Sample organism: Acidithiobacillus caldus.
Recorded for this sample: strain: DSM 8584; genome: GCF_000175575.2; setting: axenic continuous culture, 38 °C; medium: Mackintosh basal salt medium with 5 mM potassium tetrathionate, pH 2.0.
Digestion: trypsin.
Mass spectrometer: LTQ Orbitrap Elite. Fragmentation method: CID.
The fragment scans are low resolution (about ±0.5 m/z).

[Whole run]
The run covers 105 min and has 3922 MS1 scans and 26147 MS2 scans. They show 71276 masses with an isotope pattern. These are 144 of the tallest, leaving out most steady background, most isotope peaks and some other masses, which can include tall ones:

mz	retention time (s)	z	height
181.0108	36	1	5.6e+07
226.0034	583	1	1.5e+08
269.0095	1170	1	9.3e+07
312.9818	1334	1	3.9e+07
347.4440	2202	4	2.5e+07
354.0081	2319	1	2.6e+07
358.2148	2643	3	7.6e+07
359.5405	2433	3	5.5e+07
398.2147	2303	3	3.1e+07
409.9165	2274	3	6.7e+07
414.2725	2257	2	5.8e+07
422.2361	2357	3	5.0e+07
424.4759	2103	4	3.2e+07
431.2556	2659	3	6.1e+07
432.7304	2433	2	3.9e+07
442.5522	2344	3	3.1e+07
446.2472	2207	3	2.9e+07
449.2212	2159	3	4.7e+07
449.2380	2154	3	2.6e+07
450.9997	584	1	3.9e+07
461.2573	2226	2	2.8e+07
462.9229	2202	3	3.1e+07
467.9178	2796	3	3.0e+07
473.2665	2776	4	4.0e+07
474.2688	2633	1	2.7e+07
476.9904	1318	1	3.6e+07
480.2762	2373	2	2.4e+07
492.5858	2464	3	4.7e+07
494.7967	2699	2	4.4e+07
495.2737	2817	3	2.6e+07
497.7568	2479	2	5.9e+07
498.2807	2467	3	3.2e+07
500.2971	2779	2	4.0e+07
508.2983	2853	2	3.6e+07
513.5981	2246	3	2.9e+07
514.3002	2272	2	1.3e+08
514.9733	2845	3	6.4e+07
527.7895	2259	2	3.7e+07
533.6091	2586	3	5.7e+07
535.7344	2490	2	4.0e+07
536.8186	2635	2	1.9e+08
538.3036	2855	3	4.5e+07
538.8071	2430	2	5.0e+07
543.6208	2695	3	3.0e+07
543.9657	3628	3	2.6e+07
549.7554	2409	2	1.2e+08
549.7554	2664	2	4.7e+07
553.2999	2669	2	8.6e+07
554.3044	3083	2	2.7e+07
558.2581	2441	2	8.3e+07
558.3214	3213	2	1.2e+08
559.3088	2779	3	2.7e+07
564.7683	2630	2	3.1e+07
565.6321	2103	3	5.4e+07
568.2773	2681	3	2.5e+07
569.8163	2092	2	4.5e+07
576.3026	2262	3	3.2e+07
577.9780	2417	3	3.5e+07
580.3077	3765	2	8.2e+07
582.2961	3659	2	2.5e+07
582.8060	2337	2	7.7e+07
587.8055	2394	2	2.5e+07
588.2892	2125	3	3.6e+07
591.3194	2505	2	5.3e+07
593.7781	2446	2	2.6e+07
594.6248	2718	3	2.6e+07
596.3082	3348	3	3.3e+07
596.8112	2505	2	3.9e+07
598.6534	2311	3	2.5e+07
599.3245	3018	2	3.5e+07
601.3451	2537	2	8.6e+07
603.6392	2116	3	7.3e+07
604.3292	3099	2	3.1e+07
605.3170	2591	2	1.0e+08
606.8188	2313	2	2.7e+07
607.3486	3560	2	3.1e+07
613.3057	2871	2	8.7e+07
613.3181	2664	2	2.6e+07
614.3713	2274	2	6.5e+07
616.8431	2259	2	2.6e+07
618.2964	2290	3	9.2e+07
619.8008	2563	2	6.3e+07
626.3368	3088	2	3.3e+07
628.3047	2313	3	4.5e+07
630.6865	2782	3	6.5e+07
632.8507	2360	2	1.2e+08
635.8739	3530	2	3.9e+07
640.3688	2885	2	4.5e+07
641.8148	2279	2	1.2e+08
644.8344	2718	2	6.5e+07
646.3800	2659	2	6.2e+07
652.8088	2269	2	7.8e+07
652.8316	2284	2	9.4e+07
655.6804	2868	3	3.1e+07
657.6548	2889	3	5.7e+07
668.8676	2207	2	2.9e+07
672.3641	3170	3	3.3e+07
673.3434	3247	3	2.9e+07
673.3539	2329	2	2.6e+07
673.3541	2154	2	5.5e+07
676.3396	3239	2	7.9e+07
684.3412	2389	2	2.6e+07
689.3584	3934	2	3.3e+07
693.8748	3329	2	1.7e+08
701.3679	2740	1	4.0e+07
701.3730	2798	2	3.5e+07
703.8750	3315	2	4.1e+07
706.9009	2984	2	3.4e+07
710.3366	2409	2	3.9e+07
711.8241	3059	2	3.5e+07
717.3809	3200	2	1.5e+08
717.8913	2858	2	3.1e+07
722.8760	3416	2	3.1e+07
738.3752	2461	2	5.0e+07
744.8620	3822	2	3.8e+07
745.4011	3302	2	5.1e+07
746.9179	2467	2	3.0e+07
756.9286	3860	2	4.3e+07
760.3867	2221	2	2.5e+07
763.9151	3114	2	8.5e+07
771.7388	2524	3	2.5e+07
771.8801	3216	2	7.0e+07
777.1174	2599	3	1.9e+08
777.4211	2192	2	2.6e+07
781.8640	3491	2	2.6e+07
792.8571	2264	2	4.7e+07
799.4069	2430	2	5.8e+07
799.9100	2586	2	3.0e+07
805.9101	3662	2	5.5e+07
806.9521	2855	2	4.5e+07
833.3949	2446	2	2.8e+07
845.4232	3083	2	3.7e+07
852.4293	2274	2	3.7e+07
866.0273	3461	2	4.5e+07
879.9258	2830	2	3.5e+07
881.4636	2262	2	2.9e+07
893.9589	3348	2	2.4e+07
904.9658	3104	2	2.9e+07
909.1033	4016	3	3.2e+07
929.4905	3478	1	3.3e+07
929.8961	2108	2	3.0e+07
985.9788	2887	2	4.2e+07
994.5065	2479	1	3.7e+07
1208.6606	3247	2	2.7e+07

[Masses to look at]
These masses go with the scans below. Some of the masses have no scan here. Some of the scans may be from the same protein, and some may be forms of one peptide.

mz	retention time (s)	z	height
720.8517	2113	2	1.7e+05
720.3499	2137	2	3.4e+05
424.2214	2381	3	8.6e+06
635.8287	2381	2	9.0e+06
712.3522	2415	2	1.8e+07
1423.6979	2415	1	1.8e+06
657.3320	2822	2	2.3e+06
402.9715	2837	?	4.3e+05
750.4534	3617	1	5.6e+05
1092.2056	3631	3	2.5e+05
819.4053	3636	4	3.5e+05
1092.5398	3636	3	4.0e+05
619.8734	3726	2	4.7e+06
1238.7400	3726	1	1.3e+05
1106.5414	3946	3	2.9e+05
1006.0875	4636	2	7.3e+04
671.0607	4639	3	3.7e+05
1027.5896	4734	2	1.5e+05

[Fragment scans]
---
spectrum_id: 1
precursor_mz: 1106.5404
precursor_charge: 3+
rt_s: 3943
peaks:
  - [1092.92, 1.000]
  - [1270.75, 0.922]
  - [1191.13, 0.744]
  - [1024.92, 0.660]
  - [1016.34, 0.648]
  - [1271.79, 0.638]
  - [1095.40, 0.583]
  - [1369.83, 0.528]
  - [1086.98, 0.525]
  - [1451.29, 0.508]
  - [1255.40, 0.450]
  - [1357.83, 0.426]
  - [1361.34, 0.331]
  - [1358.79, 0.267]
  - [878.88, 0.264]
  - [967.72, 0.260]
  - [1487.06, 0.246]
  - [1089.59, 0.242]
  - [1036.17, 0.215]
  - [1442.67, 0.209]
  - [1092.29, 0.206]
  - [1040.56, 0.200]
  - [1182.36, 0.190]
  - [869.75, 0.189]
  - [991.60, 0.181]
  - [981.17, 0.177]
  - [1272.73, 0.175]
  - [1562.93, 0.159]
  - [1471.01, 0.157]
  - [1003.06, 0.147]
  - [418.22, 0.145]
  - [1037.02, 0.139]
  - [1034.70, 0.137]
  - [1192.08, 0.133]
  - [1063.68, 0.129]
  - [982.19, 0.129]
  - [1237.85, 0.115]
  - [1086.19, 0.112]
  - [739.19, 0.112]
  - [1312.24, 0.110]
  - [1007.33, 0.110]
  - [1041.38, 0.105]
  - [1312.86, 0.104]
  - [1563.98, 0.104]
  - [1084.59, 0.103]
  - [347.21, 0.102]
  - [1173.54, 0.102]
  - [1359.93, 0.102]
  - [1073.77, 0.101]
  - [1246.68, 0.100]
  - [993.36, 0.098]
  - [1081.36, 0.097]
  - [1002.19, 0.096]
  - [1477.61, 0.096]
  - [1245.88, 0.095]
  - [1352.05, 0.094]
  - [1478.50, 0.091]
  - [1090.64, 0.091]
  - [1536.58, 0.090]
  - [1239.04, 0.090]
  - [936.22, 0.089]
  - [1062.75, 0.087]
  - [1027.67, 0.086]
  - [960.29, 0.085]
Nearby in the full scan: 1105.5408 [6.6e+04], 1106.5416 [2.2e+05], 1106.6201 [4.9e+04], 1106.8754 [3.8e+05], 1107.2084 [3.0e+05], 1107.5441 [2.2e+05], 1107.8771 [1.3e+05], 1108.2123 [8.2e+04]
Fragment assignments: 347.21 (b3), 418.22 (b4), 878.88 (y16 2+), 936.22 (y17 2+), 967.72 (y26 3+), 981.17 (b17 2+), 1024.92 (b18 2+), 1036.17 (y19 2+), 1040.56 (y28 3+), 1084.59 (y10-H2O), 1173.54 (y11), 1270.75 (y12), 1271.79 (y12 13C), 1312.24 (y24 2+), 1357.83 (y13), 1358.79 (y13 13C), 1562.93 (b14), 1563.98 (b14 13C)
Candidate sequences:
* [Carbamyl]-GVFAYNDKPLVSIDFNHSPASSTYESSLTK (40%)
* other (60%)

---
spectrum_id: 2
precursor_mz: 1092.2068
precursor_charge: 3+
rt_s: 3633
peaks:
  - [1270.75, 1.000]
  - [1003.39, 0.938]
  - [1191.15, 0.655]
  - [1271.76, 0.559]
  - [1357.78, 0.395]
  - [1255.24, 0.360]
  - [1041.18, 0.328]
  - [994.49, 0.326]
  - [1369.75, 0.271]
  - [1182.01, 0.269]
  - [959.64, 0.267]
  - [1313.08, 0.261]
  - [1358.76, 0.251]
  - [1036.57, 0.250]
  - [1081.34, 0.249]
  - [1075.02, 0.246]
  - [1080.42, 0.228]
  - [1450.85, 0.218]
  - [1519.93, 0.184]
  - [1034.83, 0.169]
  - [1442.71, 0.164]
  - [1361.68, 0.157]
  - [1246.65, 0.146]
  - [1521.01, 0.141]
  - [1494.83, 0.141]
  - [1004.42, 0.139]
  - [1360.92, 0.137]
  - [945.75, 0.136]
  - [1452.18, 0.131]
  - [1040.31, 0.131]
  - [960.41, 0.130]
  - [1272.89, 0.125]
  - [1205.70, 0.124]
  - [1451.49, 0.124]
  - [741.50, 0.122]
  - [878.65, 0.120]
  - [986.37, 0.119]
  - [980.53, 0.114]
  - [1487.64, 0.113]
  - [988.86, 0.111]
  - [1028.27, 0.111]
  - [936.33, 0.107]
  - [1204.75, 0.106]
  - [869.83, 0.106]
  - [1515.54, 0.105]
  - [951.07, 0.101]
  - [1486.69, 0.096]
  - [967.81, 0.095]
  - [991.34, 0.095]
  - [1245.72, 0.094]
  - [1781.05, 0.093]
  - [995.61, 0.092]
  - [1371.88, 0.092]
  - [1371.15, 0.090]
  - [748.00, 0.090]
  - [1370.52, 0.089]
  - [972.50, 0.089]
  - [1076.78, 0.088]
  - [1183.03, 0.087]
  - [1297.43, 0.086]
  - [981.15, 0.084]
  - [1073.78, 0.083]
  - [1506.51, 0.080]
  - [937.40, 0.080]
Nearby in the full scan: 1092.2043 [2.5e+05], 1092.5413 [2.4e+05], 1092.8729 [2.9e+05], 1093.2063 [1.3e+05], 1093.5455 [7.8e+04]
Fragment assignments: 748.00 (y14 2+), 878.65 (y16 2+), 936.33 (y17 2+), 959.64 (b17 2+), 967.81 (y26 3+), 972.50 (b27 3+), 994.49 (b18-H2O 2+ or b18-NH3 2+), 1003.39 (b18 2+), 1204.75 (b11), 1270.75 (y12), 1271.76 (y12 13C), 1297.43 (b24-H2O 2+), 1357.78 (y13), 1358.76 (y13 13C), 1450.85 (y26 2+), 1486.69 (y27 2+), 1494.83 (y14), 1519.93 (b14), 1521.01 (b14 13C), 1781.05 (b16)
Candidate sequences:
* GVFAYNDKPLVSIDFNHSPASSTYESSLTK (90%)

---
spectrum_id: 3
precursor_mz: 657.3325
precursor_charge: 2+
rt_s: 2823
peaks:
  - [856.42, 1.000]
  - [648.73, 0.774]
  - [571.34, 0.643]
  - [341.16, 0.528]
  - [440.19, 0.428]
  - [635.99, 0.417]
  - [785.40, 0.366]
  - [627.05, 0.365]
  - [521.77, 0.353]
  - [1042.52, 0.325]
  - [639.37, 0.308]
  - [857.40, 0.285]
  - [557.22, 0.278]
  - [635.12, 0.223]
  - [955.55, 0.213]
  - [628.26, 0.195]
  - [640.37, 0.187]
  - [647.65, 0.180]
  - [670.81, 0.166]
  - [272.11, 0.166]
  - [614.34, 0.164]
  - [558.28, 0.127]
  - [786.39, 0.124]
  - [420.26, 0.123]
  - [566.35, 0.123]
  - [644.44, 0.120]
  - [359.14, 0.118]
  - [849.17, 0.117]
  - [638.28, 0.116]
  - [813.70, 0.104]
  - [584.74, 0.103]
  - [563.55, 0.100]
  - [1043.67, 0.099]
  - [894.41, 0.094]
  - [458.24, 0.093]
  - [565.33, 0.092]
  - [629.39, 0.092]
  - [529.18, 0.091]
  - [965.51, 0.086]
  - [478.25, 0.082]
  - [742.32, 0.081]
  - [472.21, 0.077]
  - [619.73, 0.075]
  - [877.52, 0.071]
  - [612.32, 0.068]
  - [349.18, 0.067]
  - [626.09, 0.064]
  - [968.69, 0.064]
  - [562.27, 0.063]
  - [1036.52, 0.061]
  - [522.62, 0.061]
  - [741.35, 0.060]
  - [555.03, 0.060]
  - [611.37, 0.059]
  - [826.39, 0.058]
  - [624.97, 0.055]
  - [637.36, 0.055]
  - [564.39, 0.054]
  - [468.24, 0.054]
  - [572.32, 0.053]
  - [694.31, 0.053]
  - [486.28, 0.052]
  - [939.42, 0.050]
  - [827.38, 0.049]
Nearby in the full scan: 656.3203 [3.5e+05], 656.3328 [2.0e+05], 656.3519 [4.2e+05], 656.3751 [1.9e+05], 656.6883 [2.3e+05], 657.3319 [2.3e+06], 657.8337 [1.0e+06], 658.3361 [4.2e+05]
Fragment assignments: 272.11 (b2), 341.16 (b3-H2O), 349.18 (y3), 359.14 (b3), 420.26 (y4), 440.19 (b4-H2O), 458.24 (b4), 478.25 (y9 2+), 521.77 (y10 2+), 529.18 (b5), 557.22 (y5), 558.28 (y5 13C), 562.27 (y11-H2O 2+), 571.34 (y11 2+), 648.73 (precursor-H2O 2+), 785.40 (y7), 786.39 (y7 13C), 856.42 (y8), 857.40 (y8 13C), 894.41 (b8), 955.55 (y9), 965.51 (b9), 1036.52 (b10), 1042.52 (y10), 1043.67 (y10 13C)
Candidate sequences:
* [Carbamyl]-EVSVADIHAAMK (80%)
* other (20%)

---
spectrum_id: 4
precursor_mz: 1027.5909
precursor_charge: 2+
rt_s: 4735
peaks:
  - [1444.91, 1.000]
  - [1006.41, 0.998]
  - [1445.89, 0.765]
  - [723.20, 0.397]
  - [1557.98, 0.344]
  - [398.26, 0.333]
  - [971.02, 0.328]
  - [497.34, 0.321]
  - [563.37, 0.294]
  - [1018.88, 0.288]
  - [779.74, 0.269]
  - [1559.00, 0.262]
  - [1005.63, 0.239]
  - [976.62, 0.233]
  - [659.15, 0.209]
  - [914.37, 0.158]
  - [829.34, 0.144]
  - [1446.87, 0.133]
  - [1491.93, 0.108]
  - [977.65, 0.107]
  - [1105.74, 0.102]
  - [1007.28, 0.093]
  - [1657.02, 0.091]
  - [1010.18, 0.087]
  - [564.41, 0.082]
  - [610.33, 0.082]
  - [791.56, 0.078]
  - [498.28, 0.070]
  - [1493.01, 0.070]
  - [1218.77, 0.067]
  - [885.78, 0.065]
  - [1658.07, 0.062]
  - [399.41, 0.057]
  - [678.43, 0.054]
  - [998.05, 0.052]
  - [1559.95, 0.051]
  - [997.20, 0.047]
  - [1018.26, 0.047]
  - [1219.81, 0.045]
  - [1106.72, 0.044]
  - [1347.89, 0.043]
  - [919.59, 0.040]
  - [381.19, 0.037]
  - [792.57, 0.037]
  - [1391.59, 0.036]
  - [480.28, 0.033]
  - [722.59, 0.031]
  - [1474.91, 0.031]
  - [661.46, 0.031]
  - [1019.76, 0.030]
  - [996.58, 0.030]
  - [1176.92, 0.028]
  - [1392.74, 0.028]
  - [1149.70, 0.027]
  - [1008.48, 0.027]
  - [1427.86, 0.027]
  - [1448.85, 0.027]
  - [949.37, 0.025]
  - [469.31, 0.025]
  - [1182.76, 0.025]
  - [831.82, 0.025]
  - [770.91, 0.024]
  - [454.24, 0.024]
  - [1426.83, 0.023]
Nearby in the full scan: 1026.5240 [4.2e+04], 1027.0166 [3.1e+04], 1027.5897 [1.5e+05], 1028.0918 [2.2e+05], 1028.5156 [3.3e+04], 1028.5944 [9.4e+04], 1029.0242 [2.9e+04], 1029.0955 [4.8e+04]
Fragment assignments: 398.26 (b4), 399.41 (b4 13C), 469.31 (a5), 497.34 (b5), 498.28 (b5 13C), 563.37 (y5), 564.41 (y5 13C), 610.33 (b6 or y11 2+), 661.46 (y6-NH3), 678.43 (y6), 723.20 (y13 2+), 779.74 (y14 2+), 791.56 (y7), 792.57 (y7 13C), 829.34 (y15 2+), 885.78 (y16 2+), 914.37 (y17 2+), 919.59 (y8), 971.02 (y18 2+), 976.62 (y9), 977.65 (y9 13C), 1018.88 (precursor-H2O 2+), 1105.74 (y10), 1106.72 (y10 13C), 1218.77 (y11), 1219.81 (y11 13C), 1347.89 (y12), 1426.83 (y13-H2O), 1427.86 (y13-NH3), 1444.91 (y13), 1445.89 (y13 13C), 1474.91 (b14-NH3), 1491.93 (b14), 1493.01 (b14 13C), 1557.98 (y14), 1559.00 (y14 13C), 1657.02 (y15), 1658.07 (y15 13C)
Candidate sequences:
* [Carbamyl]-AIGLVLPELEGKLDGFAIR (85%)
* other (15%)

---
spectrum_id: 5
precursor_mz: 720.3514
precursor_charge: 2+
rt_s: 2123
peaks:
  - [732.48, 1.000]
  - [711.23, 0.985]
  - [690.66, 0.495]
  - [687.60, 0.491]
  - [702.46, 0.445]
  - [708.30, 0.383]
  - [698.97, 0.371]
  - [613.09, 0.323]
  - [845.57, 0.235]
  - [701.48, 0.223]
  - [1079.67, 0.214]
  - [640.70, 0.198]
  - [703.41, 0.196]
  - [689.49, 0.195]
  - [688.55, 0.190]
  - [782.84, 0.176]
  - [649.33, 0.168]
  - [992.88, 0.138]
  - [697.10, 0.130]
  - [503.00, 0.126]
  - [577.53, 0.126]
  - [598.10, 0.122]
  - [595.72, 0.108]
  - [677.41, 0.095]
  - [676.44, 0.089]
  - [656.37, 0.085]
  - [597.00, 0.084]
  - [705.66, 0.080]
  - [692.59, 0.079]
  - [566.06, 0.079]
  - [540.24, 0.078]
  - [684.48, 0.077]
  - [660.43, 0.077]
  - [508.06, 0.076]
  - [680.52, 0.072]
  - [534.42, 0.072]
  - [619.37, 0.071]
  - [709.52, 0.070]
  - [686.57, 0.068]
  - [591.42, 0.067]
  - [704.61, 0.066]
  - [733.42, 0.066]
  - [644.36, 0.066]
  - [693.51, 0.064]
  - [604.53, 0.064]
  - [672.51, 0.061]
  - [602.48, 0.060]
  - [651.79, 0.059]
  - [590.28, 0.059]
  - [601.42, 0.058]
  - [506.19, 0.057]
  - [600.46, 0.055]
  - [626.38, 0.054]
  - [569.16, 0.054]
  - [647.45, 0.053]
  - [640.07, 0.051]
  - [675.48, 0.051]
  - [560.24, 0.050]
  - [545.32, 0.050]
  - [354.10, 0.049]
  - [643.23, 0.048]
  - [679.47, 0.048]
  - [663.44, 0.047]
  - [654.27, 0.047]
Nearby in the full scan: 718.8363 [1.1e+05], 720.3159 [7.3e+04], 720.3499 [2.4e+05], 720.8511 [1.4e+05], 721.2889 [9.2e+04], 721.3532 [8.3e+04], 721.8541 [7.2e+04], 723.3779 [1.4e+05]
Fragment assignments: 534.42 (y6), 597.00 (y12-H2O 2+), 649.33 (y13 2+), 708.30 (b7), 711.23 (precursor-H2O 2+), 732.48 (y8), 733.42 (y8 13C), 845.57 (y9), 1079.67 (y11)
Candidate sequences:
* AASMSM[Oxidation]IPTSTGAAK (99%)

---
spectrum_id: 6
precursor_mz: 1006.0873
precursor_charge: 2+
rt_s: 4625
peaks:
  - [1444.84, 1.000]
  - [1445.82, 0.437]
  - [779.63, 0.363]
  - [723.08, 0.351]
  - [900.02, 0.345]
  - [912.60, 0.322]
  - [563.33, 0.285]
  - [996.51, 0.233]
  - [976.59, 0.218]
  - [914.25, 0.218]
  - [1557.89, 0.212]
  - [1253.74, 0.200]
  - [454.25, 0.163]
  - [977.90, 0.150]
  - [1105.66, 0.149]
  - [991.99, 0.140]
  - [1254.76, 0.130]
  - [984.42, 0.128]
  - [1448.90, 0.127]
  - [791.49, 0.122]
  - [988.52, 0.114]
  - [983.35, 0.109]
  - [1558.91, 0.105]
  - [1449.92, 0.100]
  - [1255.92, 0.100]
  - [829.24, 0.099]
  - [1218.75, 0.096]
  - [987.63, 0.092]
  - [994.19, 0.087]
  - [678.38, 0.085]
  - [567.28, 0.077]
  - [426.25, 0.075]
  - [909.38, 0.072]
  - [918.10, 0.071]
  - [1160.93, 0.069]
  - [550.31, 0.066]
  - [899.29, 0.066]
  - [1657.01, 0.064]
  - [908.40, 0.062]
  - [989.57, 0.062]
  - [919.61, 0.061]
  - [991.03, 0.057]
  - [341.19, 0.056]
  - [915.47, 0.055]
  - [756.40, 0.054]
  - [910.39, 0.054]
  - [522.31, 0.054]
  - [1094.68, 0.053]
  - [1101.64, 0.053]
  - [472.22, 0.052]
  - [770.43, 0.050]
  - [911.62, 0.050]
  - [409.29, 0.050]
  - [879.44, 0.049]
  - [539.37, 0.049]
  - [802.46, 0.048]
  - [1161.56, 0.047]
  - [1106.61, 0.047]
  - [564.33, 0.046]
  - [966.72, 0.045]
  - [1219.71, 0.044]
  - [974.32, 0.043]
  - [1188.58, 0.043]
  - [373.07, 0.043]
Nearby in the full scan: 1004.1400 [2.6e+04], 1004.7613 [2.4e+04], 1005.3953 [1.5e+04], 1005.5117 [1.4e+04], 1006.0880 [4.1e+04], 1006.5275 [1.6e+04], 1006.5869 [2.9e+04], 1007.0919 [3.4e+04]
Compared with scan 4, this peptide measures about 43.01 Da lighter. Shared peaks include scan 4's y11, y13, y13 2+, y14, y14 2+, y15, y15 2+ and y17 2+. Moved by the same mass: that scan's b5 to 454.25, b14 to 1448.90.
Fragment assignments: 341.19 (y3-H2O), 426.25 (a5), 454.25 (b5), 539.37 (a6), 563.33 (y5), 564.33 (y5 13C), 567.28 (b6), 678.38 (y6), 723.08 (y13 2+), 770.43 (y14-H2O 2+), 779.63 (y14 2+), 791.49 (y7), 829.24 (y15 2+), 914.25 (y17 2+), 919.61 (y8), 976.59 (y9), 1105.66 (y10), 1106.61 (y10 13C), 1218.75 (y11), 1219.71 (y11 13C), 1444.84 (y13), 1445.82 (y13 13C), 1448.90 (b14), 1449.92 (b14 13C), 1557.89 (y14), 1558.91 (y14 13C), 1657.01 (y15)
Candidate sequences:
* AIGLVLPELEGKLDGFAIR (99%)

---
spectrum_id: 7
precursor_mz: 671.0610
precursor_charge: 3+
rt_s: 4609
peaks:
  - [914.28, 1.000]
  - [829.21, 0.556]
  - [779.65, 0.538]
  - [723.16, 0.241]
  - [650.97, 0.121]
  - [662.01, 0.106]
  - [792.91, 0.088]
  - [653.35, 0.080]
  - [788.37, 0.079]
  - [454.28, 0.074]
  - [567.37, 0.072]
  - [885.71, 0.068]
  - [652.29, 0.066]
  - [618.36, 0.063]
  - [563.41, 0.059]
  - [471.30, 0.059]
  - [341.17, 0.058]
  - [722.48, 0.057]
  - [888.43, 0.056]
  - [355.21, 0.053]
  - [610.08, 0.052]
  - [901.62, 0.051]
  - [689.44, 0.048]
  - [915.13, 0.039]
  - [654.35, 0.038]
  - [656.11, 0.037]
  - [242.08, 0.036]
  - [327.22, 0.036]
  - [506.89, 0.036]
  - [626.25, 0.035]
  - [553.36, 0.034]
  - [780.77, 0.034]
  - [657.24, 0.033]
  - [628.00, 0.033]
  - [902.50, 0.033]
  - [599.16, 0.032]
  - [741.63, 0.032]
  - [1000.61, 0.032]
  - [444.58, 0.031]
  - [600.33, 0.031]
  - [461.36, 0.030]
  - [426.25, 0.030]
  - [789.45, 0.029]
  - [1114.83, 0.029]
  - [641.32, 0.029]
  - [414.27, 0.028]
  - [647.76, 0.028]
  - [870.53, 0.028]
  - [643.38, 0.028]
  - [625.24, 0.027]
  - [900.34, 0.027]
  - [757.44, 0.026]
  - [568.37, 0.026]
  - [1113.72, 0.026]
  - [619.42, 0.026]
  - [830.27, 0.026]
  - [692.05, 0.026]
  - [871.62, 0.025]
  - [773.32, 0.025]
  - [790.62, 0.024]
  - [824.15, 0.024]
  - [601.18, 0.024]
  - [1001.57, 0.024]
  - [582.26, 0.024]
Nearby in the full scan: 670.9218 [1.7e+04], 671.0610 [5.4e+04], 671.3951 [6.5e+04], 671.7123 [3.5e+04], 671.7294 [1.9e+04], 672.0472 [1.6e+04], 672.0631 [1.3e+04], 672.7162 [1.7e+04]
Same neutral mass as scan 6, at another charge and at about the same time. The peaks in common include that scan's b5, b6, y5, y13 2+, y14 2+, y15 2+ and y17 2+.
Fragment assignments: 242.08 (b3), 355.21 (b4), 454.28 (b5), 563.41 (y5), 567.37 (b6), 568.37 (b6 13C), 723.16 (y13 2+), 779.65 (y14 2+), 829.21 (y15 2+), 914.28 (y17 2+)
Candidate sequences:
* AIGLVLPELEGKLDGFAIR (90%)

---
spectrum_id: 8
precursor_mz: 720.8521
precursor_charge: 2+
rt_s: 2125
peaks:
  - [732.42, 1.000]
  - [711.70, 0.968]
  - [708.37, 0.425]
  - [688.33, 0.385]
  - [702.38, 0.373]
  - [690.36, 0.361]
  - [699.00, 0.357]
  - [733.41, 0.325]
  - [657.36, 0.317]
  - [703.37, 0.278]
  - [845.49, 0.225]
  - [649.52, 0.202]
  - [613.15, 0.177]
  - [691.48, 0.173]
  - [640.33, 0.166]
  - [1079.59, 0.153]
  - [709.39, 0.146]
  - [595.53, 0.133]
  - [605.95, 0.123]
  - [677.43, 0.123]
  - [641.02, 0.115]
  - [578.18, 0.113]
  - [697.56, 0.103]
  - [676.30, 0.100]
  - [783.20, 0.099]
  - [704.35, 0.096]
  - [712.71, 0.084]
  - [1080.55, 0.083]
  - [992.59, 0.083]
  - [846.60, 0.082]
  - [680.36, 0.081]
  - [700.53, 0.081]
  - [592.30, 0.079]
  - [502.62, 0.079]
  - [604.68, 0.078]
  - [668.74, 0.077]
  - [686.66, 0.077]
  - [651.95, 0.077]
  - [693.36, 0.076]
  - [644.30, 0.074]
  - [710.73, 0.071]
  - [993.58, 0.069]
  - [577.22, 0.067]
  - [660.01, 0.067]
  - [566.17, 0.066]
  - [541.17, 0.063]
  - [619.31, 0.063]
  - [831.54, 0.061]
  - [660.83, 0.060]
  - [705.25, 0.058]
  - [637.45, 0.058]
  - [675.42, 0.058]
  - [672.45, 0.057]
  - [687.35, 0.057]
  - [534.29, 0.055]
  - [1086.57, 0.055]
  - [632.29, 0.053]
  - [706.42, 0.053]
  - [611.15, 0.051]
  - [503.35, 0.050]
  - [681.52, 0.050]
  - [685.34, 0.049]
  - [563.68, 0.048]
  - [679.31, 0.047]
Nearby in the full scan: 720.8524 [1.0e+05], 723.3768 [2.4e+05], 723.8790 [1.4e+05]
Fragment assignments: 534.29 (y6), 577.22 (b6-H2O), 605.95 (y12 2+), 649.52 (y13 2+), 680.36 (a7), 690.36 (b7-H2O), 691.48 (b7-H2O 13C), 708.37 (b7), 709.39 (b7 13C), 711.70 (precursor-H2O 2+), 732.42 (y8), 733.41 (y8 13C), 845.49 (y9), 846.60 (y9 13C), 992.59 (y10), 1079.59 (y11), 1080.55 (y11 13C)
Candidate sequences:
* AASMSM[Oxidation]IPTSTGAAK with an M+1 precursor (98%)

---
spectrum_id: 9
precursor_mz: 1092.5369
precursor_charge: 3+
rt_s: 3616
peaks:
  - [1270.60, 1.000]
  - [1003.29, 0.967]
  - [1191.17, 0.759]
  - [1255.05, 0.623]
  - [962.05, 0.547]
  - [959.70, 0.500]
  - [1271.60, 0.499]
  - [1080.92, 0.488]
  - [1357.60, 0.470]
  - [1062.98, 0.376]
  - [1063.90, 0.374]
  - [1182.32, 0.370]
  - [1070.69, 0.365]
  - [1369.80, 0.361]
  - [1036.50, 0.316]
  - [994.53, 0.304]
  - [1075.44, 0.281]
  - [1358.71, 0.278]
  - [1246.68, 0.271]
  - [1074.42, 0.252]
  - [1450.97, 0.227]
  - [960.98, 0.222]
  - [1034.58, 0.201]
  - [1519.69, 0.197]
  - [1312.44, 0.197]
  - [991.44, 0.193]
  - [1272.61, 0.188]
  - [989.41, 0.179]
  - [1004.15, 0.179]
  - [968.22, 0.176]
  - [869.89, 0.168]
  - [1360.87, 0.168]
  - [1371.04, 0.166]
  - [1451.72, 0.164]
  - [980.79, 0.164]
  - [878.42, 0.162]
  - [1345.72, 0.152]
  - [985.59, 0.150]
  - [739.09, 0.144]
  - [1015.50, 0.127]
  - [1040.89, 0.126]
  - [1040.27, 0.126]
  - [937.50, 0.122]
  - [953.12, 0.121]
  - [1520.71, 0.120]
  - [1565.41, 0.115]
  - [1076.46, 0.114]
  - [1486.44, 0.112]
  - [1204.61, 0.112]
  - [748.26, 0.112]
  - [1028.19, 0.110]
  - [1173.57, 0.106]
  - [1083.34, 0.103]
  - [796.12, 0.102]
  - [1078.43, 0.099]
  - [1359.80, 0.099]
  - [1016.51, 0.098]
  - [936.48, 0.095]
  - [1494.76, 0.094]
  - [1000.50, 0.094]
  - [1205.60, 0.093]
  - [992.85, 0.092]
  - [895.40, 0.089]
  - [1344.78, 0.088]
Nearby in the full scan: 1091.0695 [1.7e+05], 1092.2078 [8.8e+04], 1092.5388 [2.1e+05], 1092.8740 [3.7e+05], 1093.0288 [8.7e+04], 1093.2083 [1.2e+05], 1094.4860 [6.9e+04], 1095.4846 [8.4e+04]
Compared with scan 2, this peptide measures about 0.99 Da heavier. Recurring here: scan 2's b11, b14, b17 2+, b18 2+, y12, y13, y14 and y17 2+.
Fragment assignments: 878.42 (b8-NH3), 895.40 (b8), 936.48 (y17 2+), 959.70 (b17 2+), 992.85 (y18 2+), 994.53 (b18-H2O 2+), 1003.29 (b18 2+), 1015.50 (y9), 1016.51 (y9 13C), 1036.50 (y19 2+), 1173.57 (y11), 1191.17 (y22 2+), 1204.61 (b11), 1205.60 (b11 13C), 1255.05 (y23 2+), 1270.60 (y12), 1271.60 (y12 13C), 1357.60 (y13), 1358.71 (y13 13C), 1369.80 (y25 2+), 1494.76 (y14), 1519.69 (b14), 1520.71 (b14 13C), 1565.41 (b29 2+)
Candidate sequences:
* GVFAYNDKPLVSIDFN[Deamidated]HSPASSTYESSLTK (70%)
* other (30%)

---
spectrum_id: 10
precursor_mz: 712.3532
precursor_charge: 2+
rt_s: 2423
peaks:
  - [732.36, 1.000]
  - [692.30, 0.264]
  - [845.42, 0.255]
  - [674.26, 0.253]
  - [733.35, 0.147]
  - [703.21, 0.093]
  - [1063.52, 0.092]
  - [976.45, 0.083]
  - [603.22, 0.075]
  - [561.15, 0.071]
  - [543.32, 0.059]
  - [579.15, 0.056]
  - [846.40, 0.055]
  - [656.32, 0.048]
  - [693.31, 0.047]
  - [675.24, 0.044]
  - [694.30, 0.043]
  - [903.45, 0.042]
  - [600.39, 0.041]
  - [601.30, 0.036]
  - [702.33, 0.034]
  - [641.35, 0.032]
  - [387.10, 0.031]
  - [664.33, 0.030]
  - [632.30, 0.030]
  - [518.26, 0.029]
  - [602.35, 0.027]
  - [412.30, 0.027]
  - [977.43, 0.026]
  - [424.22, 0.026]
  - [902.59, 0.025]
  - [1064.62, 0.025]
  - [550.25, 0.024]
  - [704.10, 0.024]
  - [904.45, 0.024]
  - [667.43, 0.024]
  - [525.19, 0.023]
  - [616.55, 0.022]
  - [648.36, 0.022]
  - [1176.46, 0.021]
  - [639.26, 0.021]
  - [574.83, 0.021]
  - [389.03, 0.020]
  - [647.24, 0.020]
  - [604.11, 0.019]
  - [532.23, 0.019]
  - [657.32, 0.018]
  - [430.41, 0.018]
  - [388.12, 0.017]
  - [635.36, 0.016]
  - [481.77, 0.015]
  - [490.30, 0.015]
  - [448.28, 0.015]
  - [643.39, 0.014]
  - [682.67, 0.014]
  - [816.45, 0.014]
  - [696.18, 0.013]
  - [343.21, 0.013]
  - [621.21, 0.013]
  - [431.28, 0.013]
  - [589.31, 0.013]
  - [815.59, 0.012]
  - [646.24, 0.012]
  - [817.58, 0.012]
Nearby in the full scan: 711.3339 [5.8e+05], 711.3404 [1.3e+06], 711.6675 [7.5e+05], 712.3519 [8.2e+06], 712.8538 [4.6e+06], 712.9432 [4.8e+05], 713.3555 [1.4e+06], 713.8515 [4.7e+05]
Relative to scan 5, this peptide measures about 16.00 Da lighter. Recurring here: that scan's y8 and y9. Moved by the same mass, divided by the ion's charge: scan 5's b7 to 692.30, y11 to 1063.52, y13 2+ to 641.35.
Fragment assignments: 561.15 (b6-H2O), 579.15 (b6), 641.35 (y13 2+), 664.33 (a7), 674.26 (b7-H2O), 675.24 (b7-H2O 13C), 692.30 (b7), 693.31 (b7 13C), 703.21 (precursor-H2O 2+), 732.36 (y8), 733.35 (y8 13C), 845.42 (y9), 846.40 (y9 13C), 976.45 (y10), 977.43 (b10), 1063.52 (y11), 1064.62 (y11 13C), 1176.46 (y12-H2O)
Candidate sequences:
* AASMSMIPTSTGAAK (99%)

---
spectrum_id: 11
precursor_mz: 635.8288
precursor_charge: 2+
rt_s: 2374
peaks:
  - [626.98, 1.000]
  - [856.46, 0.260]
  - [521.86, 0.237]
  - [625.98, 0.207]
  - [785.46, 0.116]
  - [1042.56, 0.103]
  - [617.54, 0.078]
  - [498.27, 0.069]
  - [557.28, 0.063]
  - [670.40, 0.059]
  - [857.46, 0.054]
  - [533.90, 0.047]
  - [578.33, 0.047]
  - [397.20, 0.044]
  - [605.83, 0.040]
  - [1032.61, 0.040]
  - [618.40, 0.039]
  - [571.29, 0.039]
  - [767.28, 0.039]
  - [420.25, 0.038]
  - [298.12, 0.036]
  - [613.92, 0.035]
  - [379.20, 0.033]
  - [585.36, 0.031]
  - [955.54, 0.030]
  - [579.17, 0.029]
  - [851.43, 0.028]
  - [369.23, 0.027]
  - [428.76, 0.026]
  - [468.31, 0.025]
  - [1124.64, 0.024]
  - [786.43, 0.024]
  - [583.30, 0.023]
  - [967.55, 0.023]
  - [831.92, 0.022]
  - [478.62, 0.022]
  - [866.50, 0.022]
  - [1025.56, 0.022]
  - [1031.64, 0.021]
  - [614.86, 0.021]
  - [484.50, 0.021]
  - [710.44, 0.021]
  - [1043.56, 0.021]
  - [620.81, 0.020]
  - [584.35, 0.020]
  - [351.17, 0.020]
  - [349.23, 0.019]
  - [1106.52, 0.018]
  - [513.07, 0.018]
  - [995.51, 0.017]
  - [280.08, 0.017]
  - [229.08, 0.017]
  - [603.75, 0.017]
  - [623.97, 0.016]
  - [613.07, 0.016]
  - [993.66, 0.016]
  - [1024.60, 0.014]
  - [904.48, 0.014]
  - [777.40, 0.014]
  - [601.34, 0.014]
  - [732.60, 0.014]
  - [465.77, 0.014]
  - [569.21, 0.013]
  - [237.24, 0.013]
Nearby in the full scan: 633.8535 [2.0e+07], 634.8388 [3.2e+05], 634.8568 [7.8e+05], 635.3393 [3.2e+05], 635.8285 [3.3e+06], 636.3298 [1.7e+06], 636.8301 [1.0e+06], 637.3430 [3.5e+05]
Fragment assignments: 298.12 (b3-H2O), 349.23 (y3), 397.20 (b4-H2O), 420.25 (y4), 428.76 (y8 2+), 468.31 (b5-H2O), 521.86 (y10 2+), 557.28 (y5), 571.29 (y11 2+), 583.30 (b6-H2O), 601.34 (b6), 626.98 (precursor-H2O 2+), 670.40 (y6), 785.46 (y7), 786.43 (y7 13C), 851.43 (b8), 856.46 (y8), 857.46 (y8 13C), 904.48 (b9-H2O), 955.54 (y9), 1025.56 (y10-NH3), 1042.56 (y10), 1043.56 (y10 13C)
Candidate sequences:
* EVSVADIHAAMK (99%)

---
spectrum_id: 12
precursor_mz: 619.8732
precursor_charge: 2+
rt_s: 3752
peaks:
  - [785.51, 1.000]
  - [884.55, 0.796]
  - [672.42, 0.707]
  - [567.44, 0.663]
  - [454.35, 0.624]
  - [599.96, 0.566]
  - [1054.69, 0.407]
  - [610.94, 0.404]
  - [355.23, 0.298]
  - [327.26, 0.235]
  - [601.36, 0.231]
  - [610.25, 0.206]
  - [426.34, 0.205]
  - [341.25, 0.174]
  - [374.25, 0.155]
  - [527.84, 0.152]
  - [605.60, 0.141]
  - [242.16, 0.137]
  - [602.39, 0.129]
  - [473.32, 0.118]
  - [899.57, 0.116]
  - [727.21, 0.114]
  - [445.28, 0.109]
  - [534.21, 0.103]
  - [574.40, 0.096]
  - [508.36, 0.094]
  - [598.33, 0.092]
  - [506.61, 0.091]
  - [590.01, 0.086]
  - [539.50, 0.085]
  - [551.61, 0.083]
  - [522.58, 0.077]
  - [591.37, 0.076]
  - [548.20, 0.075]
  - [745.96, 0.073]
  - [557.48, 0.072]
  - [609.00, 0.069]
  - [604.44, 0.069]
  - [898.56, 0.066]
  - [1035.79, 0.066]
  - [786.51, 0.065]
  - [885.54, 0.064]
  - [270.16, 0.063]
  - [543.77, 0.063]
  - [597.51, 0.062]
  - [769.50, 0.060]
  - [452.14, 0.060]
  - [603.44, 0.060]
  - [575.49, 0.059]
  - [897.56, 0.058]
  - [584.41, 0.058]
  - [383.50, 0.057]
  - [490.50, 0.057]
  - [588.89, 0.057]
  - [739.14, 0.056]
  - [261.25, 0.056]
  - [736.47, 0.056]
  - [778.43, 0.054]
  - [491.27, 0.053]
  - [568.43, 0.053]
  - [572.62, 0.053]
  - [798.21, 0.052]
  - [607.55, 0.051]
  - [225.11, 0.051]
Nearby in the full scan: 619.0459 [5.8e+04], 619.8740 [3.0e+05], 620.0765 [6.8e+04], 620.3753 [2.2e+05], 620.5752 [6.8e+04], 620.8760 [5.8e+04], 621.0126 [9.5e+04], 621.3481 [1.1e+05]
Against scan 6, the neutral mass is about 772.43 Da lighter. Recurring here: that scan's b5 and b6. Moved by the same mass, divided by the ion's charge: that scan's y13 to 672.42 (y6 here), y14 to 785.51 (y7 here), y15 to 884.55 (y8 here), y17 2+ to 527.84 (y10 2+ here).
Fragment assignments: 242.16 (b3), 327.26 (a4), 355.23 (b4), 426.34 (a5), 454.35 (b5), 527.84 (y10 2+), 567.44 (b6), 568.43 (b6 13C), 584.41 (y11 2+), 610.94 (precursor-H2O 2+), 672.42 (y6), 785.51 (y7), 786.51 (y7 13C), 884.55 (y8), 885.54 (y8 13C), 1035.79 (b10), 1054.69 (y10)
Candidate sequences:
* AIGLVLPELEGK (99%)

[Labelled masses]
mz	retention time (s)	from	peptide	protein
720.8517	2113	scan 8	AASMSM[Oxidation]IPTSTGAAK with an M+1 precursor	Type I glyceraldehyde-3-phosphate dehydrogenase (A0A1E7YJ75)
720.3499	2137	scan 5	AASMSM[Oxidation]IPTSTGAAK	Type I glyceraldehyde-3-phosphate dehydrogenase (A0A1E7YJ75)
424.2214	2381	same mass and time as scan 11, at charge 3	EVSVADIHAAMK	Type I glyceraldehyde-3-phosphate dehydrogenase (A0A1E7YJ75)
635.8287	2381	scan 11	EVSVADIHAAMK	Type I glyceraldehyde-3-phosphate dehydrogenase (A0A1E7YJ75)
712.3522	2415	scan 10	AASMSMIPTSTGAAK	Type I glyceraldehyde-3-phosphate dehydrogenase (A0A1E7YJ75)
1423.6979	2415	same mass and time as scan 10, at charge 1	AASMSMIPTSTGAAK	Type I glyceraldehyde-3-phosphate dehydrogenase (A0A1E7YJ75)
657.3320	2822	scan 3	[Carbamyl]-EVSVADIHAAMK (uncertain)	Type I glyceraldehyde-3-phosphate dehydrogenase (A0A1E7YJ75), if the peptide is right
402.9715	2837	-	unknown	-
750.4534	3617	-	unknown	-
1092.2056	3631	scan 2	GVFAYNDKPLVSIDFNHSPASSTYESSLTK	Type I glyceraldehyde-3-phosphate dehydrogenase (A0A1E7YJ75)
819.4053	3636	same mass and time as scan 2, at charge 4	GVFAYNDKPLVSIDFNHSPASSTYESSLTK	Type I glyceraldehyde-3-phosphate dehydrogenase (A0A1E7YJ75)
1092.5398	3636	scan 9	GVFAYNDKPLVSIDFN[Deamidated]HSPASSTYESSLTK (uncertain)	Type I glyceraldehyde-3-phosphate dehydrogenase (A0A1E7YJ75), if the peptide is right
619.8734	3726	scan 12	AIGLVLPELEGK	Type I glyceraldehyde-3-phosphate dehydrogenase (A0A1E7YJ75)
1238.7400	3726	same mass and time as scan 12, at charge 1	AIGLVLPELEGK	Type I glyceraldehyde-3-phosphate dehydrogenase (A0A1E7YJ75)
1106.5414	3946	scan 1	[Carbamyl]-GVFAYNDKPLVSIDFNHSPASSTYESSLTK (only a guess)	Type I glyceraldehyde-3-phosphate dehydrogenase (A0A1E7YJ75), if the peptide is right
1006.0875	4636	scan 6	AIGLVLPELEGKLDGFAIR	Type I glyceraldehyde-3-phosphate dehydrogenase (A0A1E7YJ75)
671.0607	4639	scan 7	AIGLVLPELEGKLDGFAIR	Type I glyceraldehyde-3-phosphate dehydrogenase (A0A1E7YJ75)
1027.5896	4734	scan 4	[Carbamyl]-AIGLVLPELEGKLDGFAIR	Type I glyceraldehyde-3-phosphate dehydrogenase (A0A1E7YJ75)

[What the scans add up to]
- Scans 2, 4, 5, 6, 7, 8, 10, 11 and 12: 5 peptides of Type I glyceraldehyde-3-phosphate dehydrogenase (BAE27_14765, A0A1E7YJ75). These scans cover residues 204-237, 255-266 and 275-304 of its 338 residues. Scans 1, 3 and 9 may belong here too.